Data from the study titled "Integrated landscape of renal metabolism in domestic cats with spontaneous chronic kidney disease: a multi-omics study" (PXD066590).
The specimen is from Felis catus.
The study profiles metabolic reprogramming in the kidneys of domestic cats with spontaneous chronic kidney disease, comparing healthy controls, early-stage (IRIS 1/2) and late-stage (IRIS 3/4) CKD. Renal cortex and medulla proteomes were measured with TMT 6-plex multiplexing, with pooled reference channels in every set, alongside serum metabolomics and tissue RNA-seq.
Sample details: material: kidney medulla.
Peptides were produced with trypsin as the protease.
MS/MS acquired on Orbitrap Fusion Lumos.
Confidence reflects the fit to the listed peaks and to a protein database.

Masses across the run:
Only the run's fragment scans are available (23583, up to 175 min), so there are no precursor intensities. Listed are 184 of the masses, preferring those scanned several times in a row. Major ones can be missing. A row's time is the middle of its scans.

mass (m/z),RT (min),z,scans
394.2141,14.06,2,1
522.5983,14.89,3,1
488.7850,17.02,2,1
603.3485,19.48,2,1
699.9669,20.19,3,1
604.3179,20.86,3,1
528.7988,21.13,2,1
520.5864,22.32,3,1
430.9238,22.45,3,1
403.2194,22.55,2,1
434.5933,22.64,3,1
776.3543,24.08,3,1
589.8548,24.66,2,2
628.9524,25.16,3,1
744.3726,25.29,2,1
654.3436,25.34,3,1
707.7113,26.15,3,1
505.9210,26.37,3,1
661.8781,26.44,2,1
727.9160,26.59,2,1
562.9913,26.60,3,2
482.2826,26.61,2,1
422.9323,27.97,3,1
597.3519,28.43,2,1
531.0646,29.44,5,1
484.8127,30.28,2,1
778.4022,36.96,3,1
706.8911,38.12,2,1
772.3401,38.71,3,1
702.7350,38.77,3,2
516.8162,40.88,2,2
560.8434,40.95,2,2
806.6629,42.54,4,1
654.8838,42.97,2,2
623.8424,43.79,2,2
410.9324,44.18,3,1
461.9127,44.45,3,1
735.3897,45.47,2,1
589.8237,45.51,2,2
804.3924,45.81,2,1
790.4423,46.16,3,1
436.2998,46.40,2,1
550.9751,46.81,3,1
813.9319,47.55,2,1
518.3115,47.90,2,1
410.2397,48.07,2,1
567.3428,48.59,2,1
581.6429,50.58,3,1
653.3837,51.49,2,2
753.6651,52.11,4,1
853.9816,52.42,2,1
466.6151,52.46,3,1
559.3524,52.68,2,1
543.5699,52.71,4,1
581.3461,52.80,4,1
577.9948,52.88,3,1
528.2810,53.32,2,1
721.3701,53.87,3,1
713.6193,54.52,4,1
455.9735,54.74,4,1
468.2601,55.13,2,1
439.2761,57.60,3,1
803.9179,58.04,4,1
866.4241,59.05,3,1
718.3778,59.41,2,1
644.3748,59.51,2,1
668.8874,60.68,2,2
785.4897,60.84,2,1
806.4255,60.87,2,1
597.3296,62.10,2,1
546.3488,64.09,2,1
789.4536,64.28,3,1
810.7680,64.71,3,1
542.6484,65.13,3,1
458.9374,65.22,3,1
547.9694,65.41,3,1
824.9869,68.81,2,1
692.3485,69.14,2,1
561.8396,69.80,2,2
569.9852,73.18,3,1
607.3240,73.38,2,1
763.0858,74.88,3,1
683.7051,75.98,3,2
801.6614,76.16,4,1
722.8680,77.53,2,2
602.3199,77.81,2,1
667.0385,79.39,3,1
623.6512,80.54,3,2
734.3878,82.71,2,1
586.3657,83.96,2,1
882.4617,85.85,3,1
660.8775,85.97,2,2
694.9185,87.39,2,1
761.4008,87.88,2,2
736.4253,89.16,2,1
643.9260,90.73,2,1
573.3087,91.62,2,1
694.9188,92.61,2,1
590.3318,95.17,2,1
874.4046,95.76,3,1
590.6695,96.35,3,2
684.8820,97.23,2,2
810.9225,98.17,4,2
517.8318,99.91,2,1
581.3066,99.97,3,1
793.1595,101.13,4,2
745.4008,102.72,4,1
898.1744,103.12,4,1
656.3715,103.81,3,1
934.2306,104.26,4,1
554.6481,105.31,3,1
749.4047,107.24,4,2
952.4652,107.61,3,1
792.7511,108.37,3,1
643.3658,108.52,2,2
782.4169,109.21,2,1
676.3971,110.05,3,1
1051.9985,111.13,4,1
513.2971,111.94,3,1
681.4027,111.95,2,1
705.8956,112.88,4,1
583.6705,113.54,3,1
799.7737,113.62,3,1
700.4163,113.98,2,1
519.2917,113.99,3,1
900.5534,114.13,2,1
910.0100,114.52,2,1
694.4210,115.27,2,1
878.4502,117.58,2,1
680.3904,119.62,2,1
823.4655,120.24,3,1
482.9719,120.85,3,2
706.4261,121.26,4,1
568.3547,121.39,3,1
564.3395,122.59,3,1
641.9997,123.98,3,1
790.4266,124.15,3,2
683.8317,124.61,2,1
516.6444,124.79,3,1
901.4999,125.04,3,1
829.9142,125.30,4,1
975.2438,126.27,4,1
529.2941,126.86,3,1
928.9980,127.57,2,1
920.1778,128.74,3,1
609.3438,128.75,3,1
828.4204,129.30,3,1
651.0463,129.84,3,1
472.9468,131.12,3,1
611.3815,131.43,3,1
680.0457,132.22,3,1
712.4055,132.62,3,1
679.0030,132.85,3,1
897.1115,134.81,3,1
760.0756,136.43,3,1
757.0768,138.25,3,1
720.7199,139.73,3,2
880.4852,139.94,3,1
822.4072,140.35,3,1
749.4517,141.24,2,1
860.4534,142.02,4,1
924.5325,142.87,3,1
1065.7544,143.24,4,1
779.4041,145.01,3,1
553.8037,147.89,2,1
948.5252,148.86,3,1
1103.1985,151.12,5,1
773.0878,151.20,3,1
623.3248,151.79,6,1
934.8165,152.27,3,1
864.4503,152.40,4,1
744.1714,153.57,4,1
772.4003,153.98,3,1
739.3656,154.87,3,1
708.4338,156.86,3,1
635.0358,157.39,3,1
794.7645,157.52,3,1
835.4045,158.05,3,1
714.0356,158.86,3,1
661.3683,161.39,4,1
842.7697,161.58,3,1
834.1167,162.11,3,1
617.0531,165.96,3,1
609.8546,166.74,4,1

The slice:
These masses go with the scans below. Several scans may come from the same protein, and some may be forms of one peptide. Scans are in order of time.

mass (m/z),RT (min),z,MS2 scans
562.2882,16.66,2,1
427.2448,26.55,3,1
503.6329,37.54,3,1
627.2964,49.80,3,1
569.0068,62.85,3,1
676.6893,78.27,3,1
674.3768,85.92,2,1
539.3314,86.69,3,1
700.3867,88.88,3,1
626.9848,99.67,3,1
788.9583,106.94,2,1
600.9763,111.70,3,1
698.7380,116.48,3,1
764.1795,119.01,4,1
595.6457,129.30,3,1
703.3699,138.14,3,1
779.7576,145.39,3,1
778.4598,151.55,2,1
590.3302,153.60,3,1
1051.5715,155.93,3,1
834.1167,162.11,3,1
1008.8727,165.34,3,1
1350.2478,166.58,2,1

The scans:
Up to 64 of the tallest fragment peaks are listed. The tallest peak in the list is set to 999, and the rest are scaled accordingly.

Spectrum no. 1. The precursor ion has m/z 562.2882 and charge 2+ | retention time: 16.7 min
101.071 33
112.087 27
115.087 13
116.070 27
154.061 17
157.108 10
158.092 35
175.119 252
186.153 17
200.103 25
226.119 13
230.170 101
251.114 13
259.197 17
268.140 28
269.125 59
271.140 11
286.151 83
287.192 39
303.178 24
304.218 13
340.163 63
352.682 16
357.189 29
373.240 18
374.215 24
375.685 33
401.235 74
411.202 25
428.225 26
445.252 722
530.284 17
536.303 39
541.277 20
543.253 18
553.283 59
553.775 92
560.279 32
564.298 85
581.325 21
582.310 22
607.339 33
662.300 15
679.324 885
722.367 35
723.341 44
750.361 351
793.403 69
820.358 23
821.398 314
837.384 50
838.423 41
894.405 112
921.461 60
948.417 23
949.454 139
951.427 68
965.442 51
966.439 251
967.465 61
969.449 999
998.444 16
Annotation: 101.07 immonium Q, 112.09 immonium R-17, 157.11 y1-18, 158.09 y1-17, 175.12 y1, 200.10 int(AQ), 230.17 intact tag, 259.20 a1, 271.14 int(AAQ), 286.15 y2-17, 287.19 b1, 303.18 y2, 357.19 y3-17, 373.24 a2, 374.22 y3, 401.24 b2, 428.23 y4-17, 445.25 y4, 536.30 a3, 543.25 y5-17, 553.28 prec-18^2, 553.78 prec-17^2, 560.28 y5, 564.30 b3, 662.30 b4-17, 679.32 b4, 722.37 a5, 723.34 y6, 750.36 b5, 793.40 a6, 820.36 y7-17, 821.40 b6, 837.38 y7, 921.46 a7, 949.45 b7
Ranked matches: {"[TMT6plex]-GNYDAAQR": "confident, 99%"}
Protein: Serum amyloid A protein (SAA1, P19707)

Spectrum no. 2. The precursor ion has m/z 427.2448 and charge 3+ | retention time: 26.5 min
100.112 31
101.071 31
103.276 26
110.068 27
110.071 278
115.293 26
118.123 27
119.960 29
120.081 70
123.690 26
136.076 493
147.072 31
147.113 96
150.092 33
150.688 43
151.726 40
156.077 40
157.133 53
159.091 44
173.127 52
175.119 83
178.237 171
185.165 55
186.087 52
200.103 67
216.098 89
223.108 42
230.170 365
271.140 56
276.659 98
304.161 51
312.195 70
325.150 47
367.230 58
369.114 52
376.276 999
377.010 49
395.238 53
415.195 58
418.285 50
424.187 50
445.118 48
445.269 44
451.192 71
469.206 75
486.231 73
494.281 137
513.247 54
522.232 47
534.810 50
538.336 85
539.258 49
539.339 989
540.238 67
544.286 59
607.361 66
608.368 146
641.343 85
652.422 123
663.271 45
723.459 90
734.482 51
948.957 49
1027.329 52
Annotation: 101.07 immonium Q, 136.08 immonium Y, 186.09 int(NA), 200.10 int(AQ), 216.10 b2, 230.17 intact tag, 271.14 int(AQA), 376.28 y1, 415.20 b4, 469.21 b5-17, 486.23 b5, 539.26 b6-18, 539.34 y2, 540.24 b6-17, 652.42 y3, 723.46 y4
Ranked matches: {"TNAQAAALYK[TMT6plex]": "confident, 99%"}
Protein: Gelsolin-like domain-containing protein (CAPG, A0ABI7W0S4)

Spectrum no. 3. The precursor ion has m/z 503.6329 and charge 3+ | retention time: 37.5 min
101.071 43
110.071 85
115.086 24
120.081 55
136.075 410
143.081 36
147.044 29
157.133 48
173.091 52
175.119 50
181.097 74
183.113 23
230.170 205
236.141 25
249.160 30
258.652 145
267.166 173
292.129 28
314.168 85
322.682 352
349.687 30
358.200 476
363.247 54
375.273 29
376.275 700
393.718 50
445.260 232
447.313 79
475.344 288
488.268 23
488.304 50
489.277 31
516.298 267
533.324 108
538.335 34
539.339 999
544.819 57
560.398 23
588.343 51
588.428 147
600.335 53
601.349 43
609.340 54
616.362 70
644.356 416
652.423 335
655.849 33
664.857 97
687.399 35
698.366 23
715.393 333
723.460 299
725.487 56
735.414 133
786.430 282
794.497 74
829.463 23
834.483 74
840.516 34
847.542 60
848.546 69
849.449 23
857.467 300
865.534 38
Against scan 2, this peptide measures about 229.16 Da heavier. Recurring here: that scan's y1, y2, y3 and y4. Shifted by that mass: scan 2's b2 to 445.26, b4 to 644.36, b5 to 715.39.
Annotation: 101.07 immonium Q, 115.09 int(AA-28), 136.08 immonium Y, 143.08 int(AA), 230.17 intact tag, 376.28 y1, 445.26 b2, 488.30 a3, 516.30 b3, 539.34 y2, 616.36 a4, 644.36 b4, 652.42 y3, 687.40 a5, 698.37 b5-17, 715.39 b5, 723.46 y4, 786.43 b6, 794.50 y5, 857.47 b7, 865.53 y6
Ranked matches: {"[TMT6plex]-TNAQAAALYK[TMT6plex]": "confident, 99%"}
Protein: Gelsolin-like domain-containing protein (CAPG, A0ABI7W0S4)

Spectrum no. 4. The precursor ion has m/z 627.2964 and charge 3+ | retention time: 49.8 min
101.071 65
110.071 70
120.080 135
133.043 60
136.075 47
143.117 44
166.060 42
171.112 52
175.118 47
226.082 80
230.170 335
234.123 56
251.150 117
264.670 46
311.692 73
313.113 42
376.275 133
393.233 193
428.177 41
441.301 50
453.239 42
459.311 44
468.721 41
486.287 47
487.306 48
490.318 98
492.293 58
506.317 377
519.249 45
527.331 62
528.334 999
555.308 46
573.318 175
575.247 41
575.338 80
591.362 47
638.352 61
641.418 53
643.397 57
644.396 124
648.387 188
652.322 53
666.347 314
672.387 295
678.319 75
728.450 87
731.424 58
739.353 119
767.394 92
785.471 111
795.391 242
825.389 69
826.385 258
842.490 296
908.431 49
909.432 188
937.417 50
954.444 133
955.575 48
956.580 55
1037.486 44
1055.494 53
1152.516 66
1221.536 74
Annotation: 101.07 immonium Q, 110.07 immonium H, 120.08 immonium F, 133.04 immonium C(cam), 175.12 y1, 251.15 b2, 468.72 y8-18^2, 492.29 y4, 519.25 y9-18^2, 652.32 y5, 678.32 b6, 739.35 y6, 825.39 b7, 826.39 y7, 908.43 b8-18, 937.42 y8-17, 954.44 y8, 1055.49 y9
Ranked matches: {"LHPTDNFTQSSC[Carbamidomethyl]FGLR": "confident, 99%"}
Protein: Phenazine biosynthesis like protein domain containing (PBLD, A0ABI7ZBV2)

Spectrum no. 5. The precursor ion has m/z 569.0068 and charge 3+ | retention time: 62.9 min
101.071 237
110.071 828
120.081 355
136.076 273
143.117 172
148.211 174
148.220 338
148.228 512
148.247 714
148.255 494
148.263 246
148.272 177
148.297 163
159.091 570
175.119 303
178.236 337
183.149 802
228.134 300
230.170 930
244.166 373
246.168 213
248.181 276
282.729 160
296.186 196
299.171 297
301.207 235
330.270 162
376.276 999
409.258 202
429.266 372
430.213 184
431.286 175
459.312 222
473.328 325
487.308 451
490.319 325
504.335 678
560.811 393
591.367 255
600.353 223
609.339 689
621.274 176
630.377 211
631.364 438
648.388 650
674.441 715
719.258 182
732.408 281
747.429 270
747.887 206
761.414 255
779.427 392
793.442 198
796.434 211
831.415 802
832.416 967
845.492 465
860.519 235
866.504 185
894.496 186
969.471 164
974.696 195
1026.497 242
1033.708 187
Annotation: 101.07 immonium Q, 159.09 immonium W, 230.17 intact tag, 299.17 int(GIQ), 330.27 a1, 376.28 y1, 487.31 y6^2, 504.34 y2, 631.36 b4, 674.44 y4, 732.41 b5, 845.49 b6, 860.52 y5
Ranked matches: {"K[TMT6plex]SADTLWGIQK[TMT6plex]": "likely, 80%"}
Protein: L-lactate dehydrogenase (LDHA, A0ABI7YCM0), if the peptide is right

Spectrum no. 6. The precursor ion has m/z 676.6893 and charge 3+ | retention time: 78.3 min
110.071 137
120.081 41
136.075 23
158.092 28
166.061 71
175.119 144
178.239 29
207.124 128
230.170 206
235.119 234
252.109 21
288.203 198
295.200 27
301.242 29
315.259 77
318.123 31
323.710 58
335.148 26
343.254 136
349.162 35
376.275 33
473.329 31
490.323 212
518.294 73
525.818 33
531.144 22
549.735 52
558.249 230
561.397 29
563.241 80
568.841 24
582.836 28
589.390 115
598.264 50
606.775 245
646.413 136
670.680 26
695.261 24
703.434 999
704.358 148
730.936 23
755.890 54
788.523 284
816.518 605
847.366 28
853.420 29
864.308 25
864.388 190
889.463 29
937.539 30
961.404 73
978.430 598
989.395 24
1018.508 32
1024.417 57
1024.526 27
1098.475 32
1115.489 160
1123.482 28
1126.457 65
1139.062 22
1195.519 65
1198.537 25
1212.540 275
Annotation: 110.07 immonium H, 120.08 immonium F, 158.09 y1-17, 175.12 y1, 207.12 int(PH-28), 230.17 intact tag, 235.12 int(PH), 252.11 int(HN), 288.20 y2, 315.26 a1, 343.25 b1, 349.16 int(PHN), 490.32 b2, 518.29 y4, 525.82 b8^2, 549.74 y9-17^2, 558.25 y9^2, 561.40 a3, 582.84 b9^2, 589.39 b3, 598.26 y10-17^2, 606.78 y10^2, 646.41 b4, 670.68 prec-18^3, 695.26 int(PHNC[Carbamidomethyl]GE), 703.43 b5, 704.36 y6, 755.89 b12^2, 788.52 a6, 816.52 b6, 847.37 y7-17, 864.39 y7, 961.40 y8-17, 978.43 y8, 1115.49 y9, 1195.52 y10-17, 1212.54 y10
Ranked matches: {"[TMT6plex]-IFVGGIPHNC[Carbamidomethyl]GETELR": "confident, 99%"}
Protein: RRM domain-containing protein (DAZAP1, A0ABI8A1P6)

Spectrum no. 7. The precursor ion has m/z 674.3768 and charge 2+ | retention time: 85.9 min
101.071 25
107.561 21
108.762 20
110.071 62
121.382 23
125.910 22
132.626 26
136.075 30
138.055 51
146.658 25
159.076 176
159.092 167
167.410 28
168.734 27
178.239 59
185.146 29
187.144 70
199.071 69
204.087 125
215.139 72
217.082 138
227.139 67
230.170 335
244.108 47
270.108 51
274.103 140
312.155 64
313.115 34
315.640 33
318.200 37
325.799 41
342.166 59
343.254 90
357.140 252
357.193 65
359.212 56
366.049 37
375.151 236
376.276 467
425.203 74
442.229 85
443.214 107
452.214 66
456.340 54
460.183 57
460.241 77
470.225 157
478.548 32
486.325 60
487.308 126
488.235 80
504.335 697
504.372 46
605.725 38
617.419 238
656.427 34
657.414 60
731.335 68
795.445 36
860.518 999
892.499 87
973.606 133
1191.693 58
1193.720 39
Annotation: 101.07 immonium Q, 159.08 b2, 159.09 immonium W, 187.14 int(TL-28), 199.07 int(DT-18), 215.14 int(TL), 217.08 int(DT), 230.17 intact tag, 244.11 int(WG), 274.10 b3, 357.14 b4-18, 357.19 int(LWG), 375.15 b4, 376.28 y1, 460.24 a5, 470.23 b5-18, 486.33 y2-18, 487.31 y6^2, 488.24 b5, 504.34 y2, 617.42 y3, 656.43 y4-18, 657.41 y4-17, 731.34 b7, 860.52 y5, 973.61 y6
Ranked matches: {"SADTLWGIQK[TMT6plex]": "confident, 99%"}
Protein: L-lactate dehydrogenase (LDHA, A0ABI7YCM0)

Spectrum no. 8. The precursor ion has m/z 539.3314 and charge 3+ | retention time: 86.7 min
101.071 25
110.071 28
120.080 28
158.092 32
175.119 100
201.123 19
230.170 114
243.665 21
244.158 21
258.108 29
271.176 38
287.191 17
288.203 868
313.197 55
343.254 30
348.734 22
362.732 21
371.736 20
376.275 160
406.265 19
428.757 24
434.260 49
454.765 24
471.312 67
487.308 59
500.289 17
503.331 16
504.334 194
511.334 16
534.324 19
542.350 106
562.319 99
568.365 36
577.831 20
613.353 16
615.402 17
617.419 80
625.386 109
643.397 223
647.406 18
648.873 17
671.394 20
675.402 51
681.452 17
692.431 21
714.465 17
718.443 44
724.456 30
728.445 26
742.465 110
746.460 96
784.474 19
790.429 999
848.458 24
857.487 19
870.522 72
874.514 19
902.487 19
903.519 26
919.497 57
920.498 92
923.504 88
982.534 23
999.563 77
Annotation: 101.07 immonium Q, 230.17 intact tag, 244.16 y2-17^2, 343.25 b1, 376.28 y1, 428.76 y5-18^2, 471.31 b2, 487.31 y2-17, 504.33 y2, 542.35 b3, 615.40 a4, 617.42 y3, 625.39 b4-18, 643.40 b4, 724.46 b5-18, 728.45 y4-18, 742.47 b5, 746.46 y4, 857.49 y5-17, 870.52 b6, 874.51 y5, 982.53 b7-17, 999.56 b7
Ranked matches: {"[TMT6plex]-LQATVQELQK[TMT6plex]": "confident, 99%"}
Protein: Coronin (CORO1A, A0ABI7ZW80)

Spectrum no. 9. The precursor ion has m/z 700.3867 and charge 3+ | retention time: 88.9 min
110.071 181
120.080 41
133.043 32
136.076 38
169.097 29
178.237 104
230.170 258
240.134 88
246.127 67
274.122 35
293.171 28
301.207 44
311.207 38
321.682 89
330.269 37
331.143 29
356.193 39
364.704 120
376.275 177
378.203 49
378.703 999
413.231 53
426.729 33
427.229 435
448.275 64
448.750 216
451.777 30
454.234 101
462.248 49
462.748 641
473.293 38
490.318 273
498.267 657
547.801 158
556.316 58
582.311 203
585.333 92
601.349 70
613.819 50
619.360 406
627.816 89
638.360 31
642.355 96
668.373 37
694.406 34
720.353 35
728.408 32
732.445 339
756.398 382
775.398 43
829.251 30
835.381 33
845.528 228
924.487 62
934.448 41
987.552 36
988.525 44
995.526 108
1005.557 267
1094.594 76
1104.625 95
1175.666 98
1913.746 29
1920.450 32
Annotation: 110.07 immonium H, 120.08 immonium F, 133.04 immonium C(cam), 169.10 int(PA), 230.17 intact tag, 240.13 int(PAA), 246.13 int(C[Carbamidomethyl]L-28), 274.12 int(C[Carbamidomethyl]L), 293.17 b3^2, 301.21 b1, 321.68 b4^2, 331.14 int(AVC[Carbamidomethyl]), 376.28 y1, 378.70 b5^2, 427.23 b6^2, 448.28 b2, 454.23 b7-17^2, 462.75 b7^2, 473.29 y2-17, 490.32 y2, 498.27 b8^2, 547.80 b9^2, 585.33 b3, 601.35 y3-18, 619.36 y3, 627.82 b10^2, 642.36 b4, 728.41 a5, 732.45 y4, 756.40 b5, 845.53 y5, 924.49 b7, 987.55 y6-18, 988.53 y6-17, 995.53 b8, 1005.56 y6, 1094.59 b9, 1104.63 y7, 1175.67 y8
Ranked matches: {"[TMT6plex]-AFHGNPAAVC[Carbamidomethyl]LLENK[TMT6plex]": "confident, 99%"}
Protein: Phenazine biosynthesis like protein domain containing (PBLD, A0ABI7ZBV2)

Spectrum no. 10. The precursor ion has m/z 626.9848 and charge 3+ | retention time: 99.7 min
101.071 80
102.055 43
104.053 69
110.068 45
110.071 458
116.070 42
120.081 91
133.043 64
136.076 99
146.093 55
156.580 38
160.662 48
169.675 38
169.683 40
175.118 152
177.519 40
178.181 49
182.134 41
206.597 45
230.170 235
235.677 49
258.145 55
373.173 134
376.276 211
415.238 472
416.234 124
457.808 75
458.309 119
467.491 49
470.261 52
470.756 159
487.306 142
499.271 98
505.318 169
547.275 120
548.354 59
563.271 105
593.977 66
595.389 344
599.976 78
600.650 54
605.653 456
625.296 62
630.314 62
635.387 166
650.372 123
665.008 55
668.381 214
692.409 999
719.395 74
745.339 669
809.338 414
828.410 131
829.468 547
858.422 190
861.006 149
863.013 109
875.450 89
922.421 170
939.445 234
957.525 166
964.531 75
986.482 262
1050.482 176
Annotation: 101.07 immonium Q, 102.06 immonium E, 104.05 immonium M, 110.07 immonium H, 120.08 immonium F, 175.12 y1, 230.17 intact tag, 258.15 int(GSL), 415.24 y7^2, 416.23 b2, 470.26 y8-18^2, 470.76 y8-17^2, 547.28 b3, 548.35 y4, 605.65 prec-64^3, 630.31 b4-64, 635.39 y5, 692.41 y6, 745.34 b5-64, 809.34 b5, 829.47 y7, 858.42 b6-64, 922.42 b6, 957.53 y8, 986.48 b7-64, 1050.48 b7
Ranked matches: {"[TMT6plex]-GEMM[Oxidation]DLQHGSLFLR": "likely, 70%", "[TMT6plex]-GEM[Oxidation]MDLQHGSLFLR": "unlikely, 30%"}
Protein: L-lactate dehydrogenase (LDHA, A0ABI7YCM0)

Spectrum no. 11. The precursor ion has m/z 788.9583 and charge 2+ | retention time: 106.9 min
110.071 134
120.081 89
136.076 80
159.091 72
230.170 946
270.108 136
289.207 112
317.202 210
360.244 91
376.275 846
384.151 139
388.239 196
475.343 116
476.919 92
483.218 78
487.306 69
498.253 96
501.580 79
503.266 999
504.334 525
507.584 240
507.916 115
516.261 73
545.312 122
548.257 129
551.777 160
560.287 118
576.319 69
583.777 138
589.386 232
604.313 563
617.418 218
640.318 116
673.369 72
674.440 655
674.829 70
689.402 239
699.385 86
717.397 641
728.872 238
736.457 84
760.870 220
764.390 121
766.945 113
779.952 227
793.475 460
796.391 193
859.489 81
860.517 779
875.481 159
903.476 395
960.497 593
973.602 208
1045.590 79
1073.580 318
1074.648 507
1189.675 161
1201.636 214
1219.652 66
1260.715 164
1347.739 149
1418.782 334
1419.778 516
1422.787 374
Relative to scan 7, the neutral mass is about 229.16 Da heavier. Shared peaks include that scan's y1, y2, y3, y5, y6 and y6^2. Shifted by that mass: scan 7's b2 to 388.24, b3 to 503.27, b4 to 604.31, b5 to 717.40, b7 to 960.50.
Annotation: 159.09 immonium W, 230.17 intact tag, 289.21 a1, 317.20 b1, 360.24 a2, 376.28 y1, 388.24 b2, 487.31 y6^2, 503.27 b3, 504.33 y2, 576.32 a4, 604.31 b4, 617.42 y3, 674.44 y4, 689.40 a5, 699.39 b5-18, 717.40 b5, 779.95 prec-18^2, 860.52 y5, 875.48 a6, 903.48 b6, 960.50 b7, 973.60 y6, 1045.59 a8, 1073.58 b8, 1074.65 y7, 1189.68 y8, 1201.64 b9, 1260.72 y9
Ranked matches: {"[TMT6plex]-SADTLWGIQK[TMT6plex]": "confident, 99%"}
Protein: L-lactate dehydrogenase (LDHA, A0ABI7YCM0)

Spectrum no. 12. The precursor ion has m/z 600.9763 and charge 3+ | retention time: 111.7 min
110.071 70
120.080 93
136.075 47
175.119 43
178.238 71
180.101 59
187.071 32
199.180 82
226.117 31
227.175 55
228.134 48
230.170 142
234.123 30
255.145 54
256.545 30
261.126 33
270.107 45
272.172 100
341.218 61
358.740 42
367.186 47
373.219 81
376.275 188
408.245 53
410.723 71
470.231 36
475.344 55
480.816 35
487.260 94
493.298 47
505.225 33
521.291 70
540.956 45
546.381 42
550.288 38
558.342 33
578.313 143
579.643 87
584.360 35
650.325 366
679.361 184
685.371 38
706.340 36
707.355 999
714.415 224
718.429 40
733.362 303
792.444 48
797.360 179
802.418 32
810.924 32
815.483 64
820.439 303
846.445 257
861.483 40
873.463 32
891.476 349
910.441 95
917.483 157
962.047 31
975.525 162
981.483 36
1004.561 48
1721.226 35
Annotation: 120.08 immonium F, 136.08 immonium Y, 175.12 y1, 187.07 int(GE), 230.17 intact tag, 255.15 y2-17, 261.13 int(LM[Oxidation]), 272.17 y2, 373.22 y3, 470.23 y4-17, 487.26 y4, 493.30 a3, 521.29 b3, 578.31 b4, 579.64 prec-64^3, 650.33 y5, 679.36 a5, 707.36 b5, 733.36 y6-64, 792.44 a6, 797.36 y6, 820.44 b6, 846.45 y7-64, 873.46 b7-18, 891.48 b7, 910.44 y7, 917.48 y8-64, 981.48 y8, 1004.56 b8
Ranked matches: {"[TMT6plex]-GSFGELALM[Oxidation]YNTPR": "confident, 99%"}
Protein: cAMP-dependent protein kinase type II-alpha regulatory subunit (PRKAR2A, A0ABI8AAM4)

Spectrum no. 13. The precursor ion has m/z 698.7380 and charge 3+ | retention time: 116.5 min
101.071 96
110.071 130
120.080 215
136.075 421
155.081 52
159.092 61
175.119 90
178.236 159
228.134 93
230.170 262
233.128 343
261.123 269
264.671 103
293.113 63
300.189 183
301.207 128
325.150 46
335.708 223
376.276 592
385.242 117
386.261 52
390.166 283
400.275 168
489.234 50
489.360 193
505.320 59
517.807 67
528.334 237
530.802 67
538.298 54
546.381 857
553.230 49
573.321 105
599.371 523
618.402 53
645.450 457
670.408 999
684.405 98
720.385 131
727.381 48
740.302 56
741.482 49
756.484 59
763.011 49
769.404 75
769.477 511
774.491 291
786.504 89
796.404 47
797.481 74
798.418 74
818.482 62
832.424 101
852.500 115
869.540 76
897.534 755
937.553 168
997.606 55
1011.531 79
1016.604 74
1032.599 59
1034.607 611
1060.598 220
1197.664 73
Annotation: 101.07 immonium Q, 136.08 immonium Y, 228.13 int(VQ), 230.17 intact tag, 233.13 int(YP-28), 261.12 int(YP), 293.11 int(YE), 301.21 b1, 376.28 y1, 390.17 int(PYE), 400.28 b2, 489.23 int(PYEV), 489.36 y2, 517.81 y7^2, 528.33 b3, 546.38 y3, 553.23 int(YPYE), 599.37 b4, 645.45 y4, 670.41 b5, 741.48 a6, 756.48 y5-18, 769.48 b6, 774.49 y5, 869.54 a7, 897.53 b7, 937.55 y6, 1016.60 y7-18, 1032.60 a8, 1034.61 y7, 1060.60 b8, 1197.66 y8
Ranked matches: {"[TMT6plex]-AVQAAVQYPYEVGIK[TMT6plex]": "confident, 99%"}
Protein: Peroxisomal bifunctional enzyme (EHHADH, A0ABI8A615)

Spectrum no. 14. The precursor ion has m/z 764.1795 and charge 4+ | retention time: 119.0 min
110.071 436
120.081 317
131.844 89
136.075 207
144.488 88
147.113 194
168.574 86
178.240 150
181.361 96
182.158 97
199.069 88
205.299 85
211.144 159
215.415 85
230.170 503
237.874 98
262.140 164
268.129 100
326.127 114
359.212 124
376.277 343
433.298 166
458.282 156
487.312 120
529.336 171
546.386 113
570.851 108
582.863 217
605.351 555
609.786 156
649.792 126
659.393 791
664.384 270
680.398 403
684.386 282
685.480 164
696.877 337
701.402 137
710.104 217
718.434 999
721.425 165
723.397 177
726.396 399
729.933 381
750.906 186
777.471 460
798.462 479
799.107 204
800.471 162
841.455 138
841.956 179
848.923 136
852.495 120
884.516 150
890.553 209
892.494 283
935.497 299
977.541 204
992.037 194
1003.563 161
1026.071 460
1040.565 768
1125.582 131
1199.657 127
Annotation: 110.07 immonium H, 120.08 immonium F, 211.14 int(LP), 230.17 intact tag, 326.13 int(GMH), 359.21 b1, 376.28 y1, 433.30 y2, 458.28 b2, 605.35 b3, 659.39 y4, 680.40 y8^2, 684.39 y15^3, 701.40 int(EVK[TMT6plex]D), 718.43 b4, 721.43 y9-17^2, 729.93 y9^2, 798.46 y10^2, 799.11 b18^3, 884.52 b6-18, 892.49 y12^2, 977.54 y14^2, 1003.56 b7, 1026.07 y15^2
Ranked matches: {"[TMT6plex]-EVFLPSTPGLGMHVEVK[TMT6plex]DPEGK[TMT6plex]": "confident, 99%"}
Protein: GOLD domain-containing protein (TMED4, A0ABI7XRY0)

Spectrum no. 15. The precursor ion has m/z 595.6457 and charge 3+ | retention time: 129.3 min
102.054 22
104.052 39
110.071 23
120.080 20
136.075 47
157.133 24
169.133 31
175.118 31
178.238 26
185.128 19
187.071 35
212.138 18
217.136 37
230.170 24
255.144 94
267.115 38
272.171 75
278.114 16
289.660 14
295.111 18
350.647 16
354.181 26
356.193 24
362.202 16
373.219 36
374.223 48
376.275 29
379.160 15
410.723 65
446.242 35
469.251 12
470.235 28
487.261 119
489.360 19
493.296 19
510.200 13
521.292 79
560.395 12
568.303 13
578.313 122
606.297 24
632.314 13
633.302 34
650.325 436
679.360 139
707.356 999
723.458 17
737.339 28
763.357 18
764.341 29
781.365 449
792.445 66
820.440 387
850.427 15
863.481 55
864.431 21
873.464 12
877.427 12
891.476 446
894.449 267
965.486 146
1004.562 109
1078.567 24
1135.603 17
Relative to scan 12, the neutral mass is about 15.99 Da lighter. Shared peaks include that scan's b6, b7, b8, y1, y2, y3, y4 and y5. Shifted by that mass: that scan's y6 to 781.37, y7 to 894.45, y8 to 965.49.
Annotation: 102.05 immonium E, 104.05 immonium M, 120.08 immonium F, 136.08 immonium Y, 157.13 int(LA-28), 175.12 y1, 185.13 int(LA), 187.07 int(GE), 230.17 intact tag, 255.14 y2-17, 267.12 int(MY-28), 272.17 y2, 278.11 int(YN), 295.11 int(MY), 356.19 y3-17, 373.22 y3, 374.22 b2, 379.16 int(YNT), 469.25 y4-18, 470.24 y4-17, 487.26 y4, 493.30 a3, 510.20 int(MYNT), 521.29 b3, 578.31 b4, 632.31 y5-18, 633.30 y5-17, 650.33 y5, 679.36 a5, 707.36 b5, 763.36 y6-18, 764.34 y6-17, 781.37 y6, 792.45 a6, 820.44 b6, 863.48 a7, 873.46 b7-18, 877.43 y7-17, 891.48 b7, 894.45 y7, 965.49 y8, 1004.56 b8, 1078.57 y9, 1135.60 b9
Ranked matches: {"[TMT6plex]-GSFGELALMYNTPR": "confident, 99%"}
Protein: cAMP-dependent protein kinase type II-alpha regulatory subunit (PRKAR2A, A0ABI8AAM4)

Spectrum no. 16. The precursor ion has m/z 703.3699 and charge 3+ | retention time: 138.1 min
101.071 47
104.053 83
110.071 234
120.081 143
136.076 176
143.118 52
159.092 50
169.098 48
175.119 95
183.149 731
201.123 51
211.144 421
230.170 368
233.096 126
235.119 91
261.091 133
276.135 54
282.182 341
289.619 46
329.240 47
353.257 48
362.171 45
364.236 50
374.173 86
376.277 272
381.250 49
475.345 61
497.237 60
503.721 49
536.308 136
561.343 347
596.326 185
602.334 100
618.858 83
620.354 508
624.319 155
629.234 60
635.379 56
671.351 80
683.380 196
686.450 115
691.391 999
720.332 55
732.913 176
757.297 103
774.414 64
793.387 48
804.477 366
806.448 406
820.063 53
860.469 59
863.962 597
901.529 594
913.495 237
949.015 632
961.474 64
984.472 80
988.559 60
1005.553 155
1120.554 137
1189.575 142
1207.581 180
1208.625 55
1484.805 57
Annotation: 101.07 immonium Q, 104.05 immonium M, 110.07 immonium H, 120.08 immonium F, 175.12 y1, 233.10 a2, 261.09 b2, 276.14 int(AGF), 282.18 int(PIA), 364.24 int(LLH), 374.17 b3, 497.24 int(PLGND), 596.33 a5, 620.35 y5, 624.32 b5, 691.39 y6, 804.48 y7, 901.53 y8, 988.56 y9, 1120.55 b10, 1189.58 b11-18, 1207.58 b11, 1484.81 y14
Ranked matches: {"MELLHPLGNDSPIAGFLQR": "confident, 99%"}
Protein: VOC domain-containing protein (MCEE, A0ABI7X4Y2)

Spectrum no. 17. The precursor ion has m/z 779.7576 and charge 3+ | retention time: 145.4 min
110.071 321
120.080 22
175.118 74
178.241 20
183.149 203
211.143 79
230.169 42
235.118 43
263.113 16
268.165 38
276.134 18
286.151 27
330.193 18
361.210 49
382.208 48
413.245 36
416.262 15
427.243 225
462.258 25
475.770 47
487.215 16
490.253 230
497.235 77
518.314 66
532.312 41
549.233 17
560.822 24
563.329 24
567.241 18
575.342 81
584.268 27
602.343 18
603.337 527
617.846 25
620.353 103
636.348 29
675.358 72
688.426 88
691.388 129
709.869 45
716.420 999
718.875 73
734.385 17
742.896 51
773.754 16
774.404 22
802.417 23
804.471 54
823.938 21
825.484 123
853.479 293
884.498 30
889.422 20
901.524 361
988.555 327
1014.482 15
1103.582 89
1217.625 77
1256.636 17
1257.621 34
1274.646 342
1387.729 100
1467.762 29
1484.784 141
Compared with scan 16, this peptide measures about 229.16 Da heavier. Recurring here: that scan's y1, y5, y6, y7, y8, y9 and y14. Shifted by that mass: scan 16's b2 to 490.25, b3 to 603.34, b5 to 853.48.
Annotation: 110.07 immonium H, 120.08 immonium F, 175.12 y1, 183.15 int(PL-28), 211.14 int(PL), 230.17 intact tag, 235.12 int(HP), 268.17 int(PLG), 276.13 int(AGF), 286.15 y2-17, 361.21 b1, 382.21 int(PLGN), 416.26 y3, 427.24 b5^2, 462.26 a2, 475.77 b6^2, 490.25 b2, 497.24 int(PLGND), 532.31 b7^2, 560.82 b8^2, 563.33 y4, 575.34 a3, 584.27 int(PLGNDS), 603.34 b3, 617.85 b9^2, 620.35 y5, 675.36 b10^2, 688.43 a4, 691.39 y6, 709.87 b11-18^2, 716.42 b4, 718.88 b11^2, 734.39 y14-17^2, 742.90 y14^2, 773.75 prec-18^3, 802.42 y15-18^2, 804.47 y7, 823.94 b13^2, 825.48 a5, 853.48 b5, 884.50 y8-17, 901.52 y8, 988.56 y9, 1103.58 y10, 1217.63 y11, 1256.64 y12-18, 1257.62 y12-17, 1274.65 y12, 1387.73 y13, 1467.76 y14-17, 1484.78 y14
Ranked matches: {"[TMT6plex]-MELLHPLGNDSPIAGFLQR": "confident, 99%"}
Protein: VOC domain-containing protein (MCEE, A0ABI7X4Y2)

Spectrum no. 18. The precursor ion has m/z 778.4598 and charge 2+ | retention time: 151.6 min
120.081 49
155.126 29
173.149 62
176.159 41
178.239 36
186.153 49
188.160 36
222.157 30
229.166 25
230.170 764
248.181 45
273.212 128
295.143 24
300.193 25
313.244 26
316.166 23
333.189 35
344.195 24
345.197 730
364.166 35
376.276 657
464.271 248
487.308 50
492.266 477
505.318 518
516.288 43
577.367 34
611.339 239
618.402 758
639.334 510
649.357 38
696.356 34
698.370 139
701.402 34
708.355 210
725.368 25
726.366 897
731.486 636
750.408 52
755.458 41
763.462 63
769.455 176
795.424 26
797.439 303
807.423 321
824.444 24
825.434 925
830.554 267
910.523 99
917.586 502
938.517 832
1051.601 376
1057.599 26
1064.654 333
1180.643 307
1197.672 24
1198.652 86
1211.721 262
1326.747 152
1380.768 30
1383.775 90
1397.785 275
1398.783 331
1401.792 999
Annotation: 120.08 immonium F, 230.17 intact tag, 295.14 int(FF), 300.19 int(SVI), 345.20 b1, 376.28 y1, 464.27 a2, 487.31 y2-18, 492.27 b2, 505.32 y2, 611.34 a3, 618.40 y3, 639.33 b3, 698.37 a4, 708.36 b4-18, 726.37 b4, 731.49 y4, 769.46 prec-18^2, 797.44 a5, 807.42 b5-18, 825.43 b5, 830.55 y5, 910.52 a6, 917.59 y6, 938.52 b6, 1051.60 b7, 1064.65 y7, 1180.64 b8, 1211.72 y8
Ranked matches: {"[TMT6plex]-DFFSVILEK[TMT6plex]": "confident, 99%"}
Protein: DSBA-like thioredoxin domain-containing protein (GSTK1, A0ABI7Y9V5)

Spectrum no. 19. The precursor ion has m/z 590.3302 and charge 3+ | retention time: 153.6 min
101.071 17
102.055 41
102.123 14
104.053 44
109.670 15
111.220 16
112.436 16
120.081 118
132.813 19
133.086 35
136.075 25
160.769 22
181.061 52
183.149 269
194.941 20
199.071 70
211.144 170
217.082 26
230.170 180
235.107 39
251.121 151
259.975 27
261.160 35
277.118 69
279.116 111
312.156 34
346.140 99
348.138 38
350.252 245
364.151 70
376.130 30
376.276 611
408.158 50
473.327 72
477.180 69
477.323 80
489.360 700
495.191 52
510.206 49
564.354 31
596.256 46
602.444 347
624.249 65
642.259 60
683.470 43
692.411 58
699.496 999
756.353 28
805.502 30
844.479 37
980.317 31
Annotation: 102.06 immonium E, 104.05 immonium M, 120.08 immonium F, 183.15 int(PL-28), 199.07 int(ES-18), 211.14 int(PL), 217.08 int(ES), 230.17 intact tag, 235.11 int(SF), 251.12 a2, 261.16 int(FI), 277.12 int(FE), 279.12 b2, 346.14 int(FES-18), 350.25 y4^2, 364.15 int(FES), 376.28 y1, 408.16 b3, 477.18 b4-18, 489.36 y2, 495.19 b4, 602.44 y3, 624.25 b5-18, 642.26 b5, 699.50 y4
Ranked matches: {"MFESFIESVPLLK[TMT6plex]": "confident, 99%"}
Protein: cAMP-dependent protein kinase type II-alpha regulatory subunit (PRKAR2A, A0ABI8AAM4)

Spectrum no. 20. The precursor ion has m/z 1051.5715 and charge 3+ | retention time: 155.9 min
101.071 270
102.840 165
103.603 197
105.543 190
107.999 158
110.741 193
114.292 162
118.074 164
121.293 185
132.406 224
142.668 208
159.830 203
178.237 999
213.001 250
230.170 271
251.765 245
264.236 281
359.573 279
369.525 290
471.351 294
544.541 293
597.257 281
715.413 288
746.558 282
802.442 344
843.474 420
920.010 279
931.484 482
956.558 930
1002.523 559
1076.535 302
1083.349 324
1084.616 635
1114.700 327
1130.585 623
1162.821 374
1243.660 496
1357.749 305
Annotation: 101.07 immonium Q, 230.17 intact tag, 471.35 b2, 715.41 b4, 802.44 y7, 843.47 b5, 931.48 y8, 956.56 b6, 1002.52 y9, 1084.62 b7, 1130.59 y10, 1243.66 y11
Ranked matches: {"K[TMT6plex]LEDQLQGGQLEEVILQAENELSLAR": "probable, 90%"}
Protein: NADH dehydrogenase [ubiquinone] 1 alpha subcomplex subunit 5 (NDUFA5, A0ABI7W182)

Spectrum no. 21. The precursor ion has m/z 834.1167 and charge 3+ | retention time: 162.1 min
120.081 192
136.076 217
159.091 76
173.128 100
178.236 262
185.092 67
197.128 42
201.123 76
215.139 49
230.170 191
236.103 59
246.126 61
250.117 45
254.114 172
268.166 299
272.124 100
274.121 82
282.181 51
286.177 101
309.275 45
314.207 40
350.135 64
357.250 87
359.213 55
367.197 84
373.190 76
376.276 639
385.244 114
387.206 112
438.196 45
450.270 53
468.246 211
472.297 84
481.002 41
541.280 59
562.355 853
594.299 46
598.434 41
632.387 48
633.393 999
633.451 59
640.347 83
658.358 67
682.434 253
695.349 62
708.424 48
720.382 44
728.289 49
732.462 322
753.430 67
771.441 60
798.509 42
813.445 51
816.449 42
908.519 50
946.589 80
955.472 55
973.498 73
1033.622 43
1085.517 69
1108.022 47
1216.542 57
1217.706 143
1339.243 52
Annotation: 120.08 immonium F, 136.08 immonium Y, 159.09 immonium W, 173.13 int(IS-28), 185.09 int(PS), 197.13 int(TL-18), 201.12 int(IS), 215.14 int(TL), 230.17 intact tag, 246.13 int(C[Carbamidomethyl]L-28), 254.11 int(PSS-18), 268.17 b3-18, 272.12 int(PSS), 274.12 int(C[Carbamidomethyl]L), 286.18 b3, 314.21 int(TLV), 350.14 int(SDF), 357.25 a4, 373.19 int(LVC[Carbamidomethyl]), 376.28 y1, 385.24 b4, 387.21 int(C[Carbamidomethyl]LI), 562.36 y2, 633.39 y3, 640.35 b6-18, 658.36 b6, 732.46 y4, 753.43 b7-18, 771.44 b7, 946.59 y6, 973.50 b9, 1033.62 y7, 1217.71 y9
Ranked matches: {"ATLVC[Carbamidomethyl]LISDFYPSSLTVAWK[TMT6plex]": "confident, 99%"}
Protein: a variant or close relative of Ig-like domain-containing protein (A0ABI7XR57)

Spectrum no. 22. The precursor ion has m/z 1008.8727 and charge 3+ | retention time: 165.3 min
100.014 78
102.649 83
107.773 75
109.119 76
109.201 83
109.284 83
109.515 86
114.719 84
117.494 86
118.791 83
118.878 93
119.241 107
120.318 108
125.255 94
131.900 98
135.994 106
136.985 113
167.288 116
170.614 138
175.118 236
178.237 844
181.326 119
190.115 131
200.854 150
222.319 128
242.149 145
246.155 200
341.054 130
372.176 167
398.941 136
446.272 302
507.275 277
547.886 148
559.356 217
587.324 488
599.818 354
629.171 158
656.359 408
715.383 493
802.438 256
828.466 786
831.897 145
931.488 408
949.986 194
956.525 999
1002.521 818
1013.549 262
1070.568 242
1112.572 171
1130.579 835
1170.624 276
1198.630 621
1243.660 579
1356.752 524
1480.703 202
Relative to scan 20, the neutral mass is about 128.10 Da lighter. The peaks in common include scan 20's y7, y8, y9, y10 and y11. Moved by the same mass: that scan's b4 to 587.32 (b3 here), b5 to 715.38 (b4 here), b6 to 828.47 (b5 here), b7 to 956.53 (b6 here).
Annotation: 175.12 y1, 242.15 int(QL), 246.16 y2, 372.18 int(LEE), 446.27 y4, 559.36 y5, 587.32 b3, 715.38 b4, 802.44 y7, 828.47 b5, 931.49 y8, 956.53 b6, 1002.52 y9, 1013.55 b7, 1070.57 b8, 1112.57 y10-18, 1130.58 y10, 1170.62 a9, 1198.63 b9, 1243.66 y11, 1356.75 y12
Ranked matches: {"[TMT6plex]-LEDQLQGGQLEEVILQAENELSLAR": "confident, 99%"}
Protein: NADH dehydrogenase [ubiquinone] 1 alpha subcomplex subunit 5 (NDUFA5, A0ABI7W182)

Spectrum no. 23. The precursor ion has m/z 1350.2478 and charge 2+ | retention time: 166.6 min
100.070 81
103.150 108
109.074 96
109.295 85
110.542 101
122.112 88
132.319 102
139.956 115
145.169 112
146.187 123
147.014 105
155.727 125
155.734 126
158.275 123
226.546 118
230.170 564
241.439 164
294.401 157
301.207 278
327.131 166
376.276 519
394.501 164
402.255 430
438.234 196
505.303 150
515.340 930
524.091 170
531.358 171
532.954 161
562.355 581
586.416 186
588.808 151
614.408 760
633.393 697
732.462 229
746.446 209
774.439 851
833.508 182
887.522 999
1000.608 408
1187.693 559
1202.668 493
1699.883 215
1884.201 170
Annotation: 230.17 intact tag, 301.21 b1, 376.28 y1, 402.26 b2, 515.34 b3, 562.36 y2, 586.42 a4, 614.41 b4, 633.39 y3, 732.46 y4, 746.45 a5, 774.44 b5, 833.51 y5, 887.52 b6, 1000.61 b7, 1187.69 y9, 1202.67 b9, 1699.88 y13
Ranked matches: {"[TMT6plex]-ATLVC[Carbamidomethyl]LISDFYPSGLTVAWK[TMT6plex]": "confident, 99%"}
Protein: Ig-like domain-containing protein (A0ABI7XR57)

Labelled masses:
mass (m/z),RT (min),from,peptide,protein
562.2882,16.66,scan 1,[TMT6plex]-GNYDAAQR,SAA1
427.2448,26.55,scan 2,TNAQAAALYK[TMT6plex],CAPG
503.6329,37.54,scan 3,[TMT6plex]-TNAQAAALYK[TMT6plex],CAPG
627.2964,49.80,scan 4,LHPTDNFTQSSC[Carbamidomethyl]FGLR,PBLD
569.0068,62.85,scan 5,K[TMT6plex]SADTLWGIQK[TMT6plex] (uncertain),"LDHA, if the peptide is right"
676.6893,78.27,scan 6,[TMT6plex]-IFVGGIPHNC[Carbamidomethyl]GETELR,DAZAP1
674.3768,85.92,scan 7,SADTLWGIQK[TMT6plex],LDHA
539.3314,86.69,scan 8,[TMT6plex]-LQATVQELQK[TMT6plex],CORO1A
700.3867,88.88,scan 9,[TMT6plex]-AFHGNPAAVC[Carbamidomethyl]LLENK[TMT6plex],PBLD
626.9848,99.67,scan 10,[TMT6plex]-GEMM[Oxidation]DLQHGSLFLR (site uncertain),LDHA
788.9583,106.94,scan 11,[TMT6plex]-SADTLWGIQK[TMT6plex],LDHA
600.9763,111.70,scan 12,[TMT6plex]-GSFGELALM[Oxidation]YNTPR,PRKAR2A
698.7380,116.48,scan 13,[TMT6plex]-AVQAAVQYPYEVGIK[TMT6plex],EHHADH
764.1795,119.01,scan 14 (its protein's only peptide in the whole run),[TMT6plex]-EVFLPSTPGLGMHVEVK[TMT6plex]DPEGK[TMT6plex],TMED4 (rests on one peptide)
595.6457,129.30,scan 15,[TMT6plex]-GSFGELALMYNTPR,PRKAR2A
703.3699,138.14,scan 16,MELLHPLGNDSPIAGFLQR,MCEE
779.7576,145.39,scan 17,[TMT6plex]-MELLHPLGNDSPIAGFLQR,MCEE
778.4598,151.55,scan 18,[TMT6plex]-DFFSVILEK[TMT6plex],GSTK1
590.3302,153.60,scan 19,MFESFIESVPLLK[TMT6plex],PRKAR2A
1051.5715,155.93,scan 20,K[TMT6plex]LEDQLQGGQLEEVILQAENELSLAR,NDUFA5
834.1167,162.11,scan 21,ATLVC[Carbamidomethyl]LISDFYPSSLTVAWK[TMT6plex],a variant or close relative of Ig-like domain-containing protein (A0ABI7XR57)
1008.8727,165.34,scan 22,[TMT6plex]-LEDQLQGGQLEEVILQAENELSLAR,NDUFA5
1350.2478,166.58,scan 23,[TMT6plex]-ATLVC[Carbamidomethyl]LISDFYPSGLTVAWK[TMT6plex],Ig-like domain-containing protein (A0ABI7XR57)

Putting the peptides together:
- Scans 4 and 9: 2 peptides of Phenazine biosynthesis like protein domain containing (PBLD, A0ABI7ZBV2). These scans cover residues 15-29 and 53-68 of its 288 residues.
- Scans 7, 10 and 11: 2 peptides of L-lactate dehydrogenase (LDHA, A0ABI7YCM0). These scans cover residues 89-102 and 348-357 of its 361 residues. Scan 5 may belong here too.
- Scans 12, 15 and 19: 2 peptides of cAMP-dependent protein kinase type II-alpha regulatory subunit (PRKAR2A, A0ABI8AAM4). These scans cover residues 201-214 and 248-260 of its 401 residues.
- Scans 20 and 22: 2 peptides of NADH dehydrogenase [ubiquinone] 1 alpha subcomplex subunit 5 (NDUFA5, A0ABI7W182). These scans cover residues 67-92 of its 117 residues.
- Scans 21 and 23: 2 peptides of Ig-like domain-containing protein (A0ABI7XR57) or of its close relatives.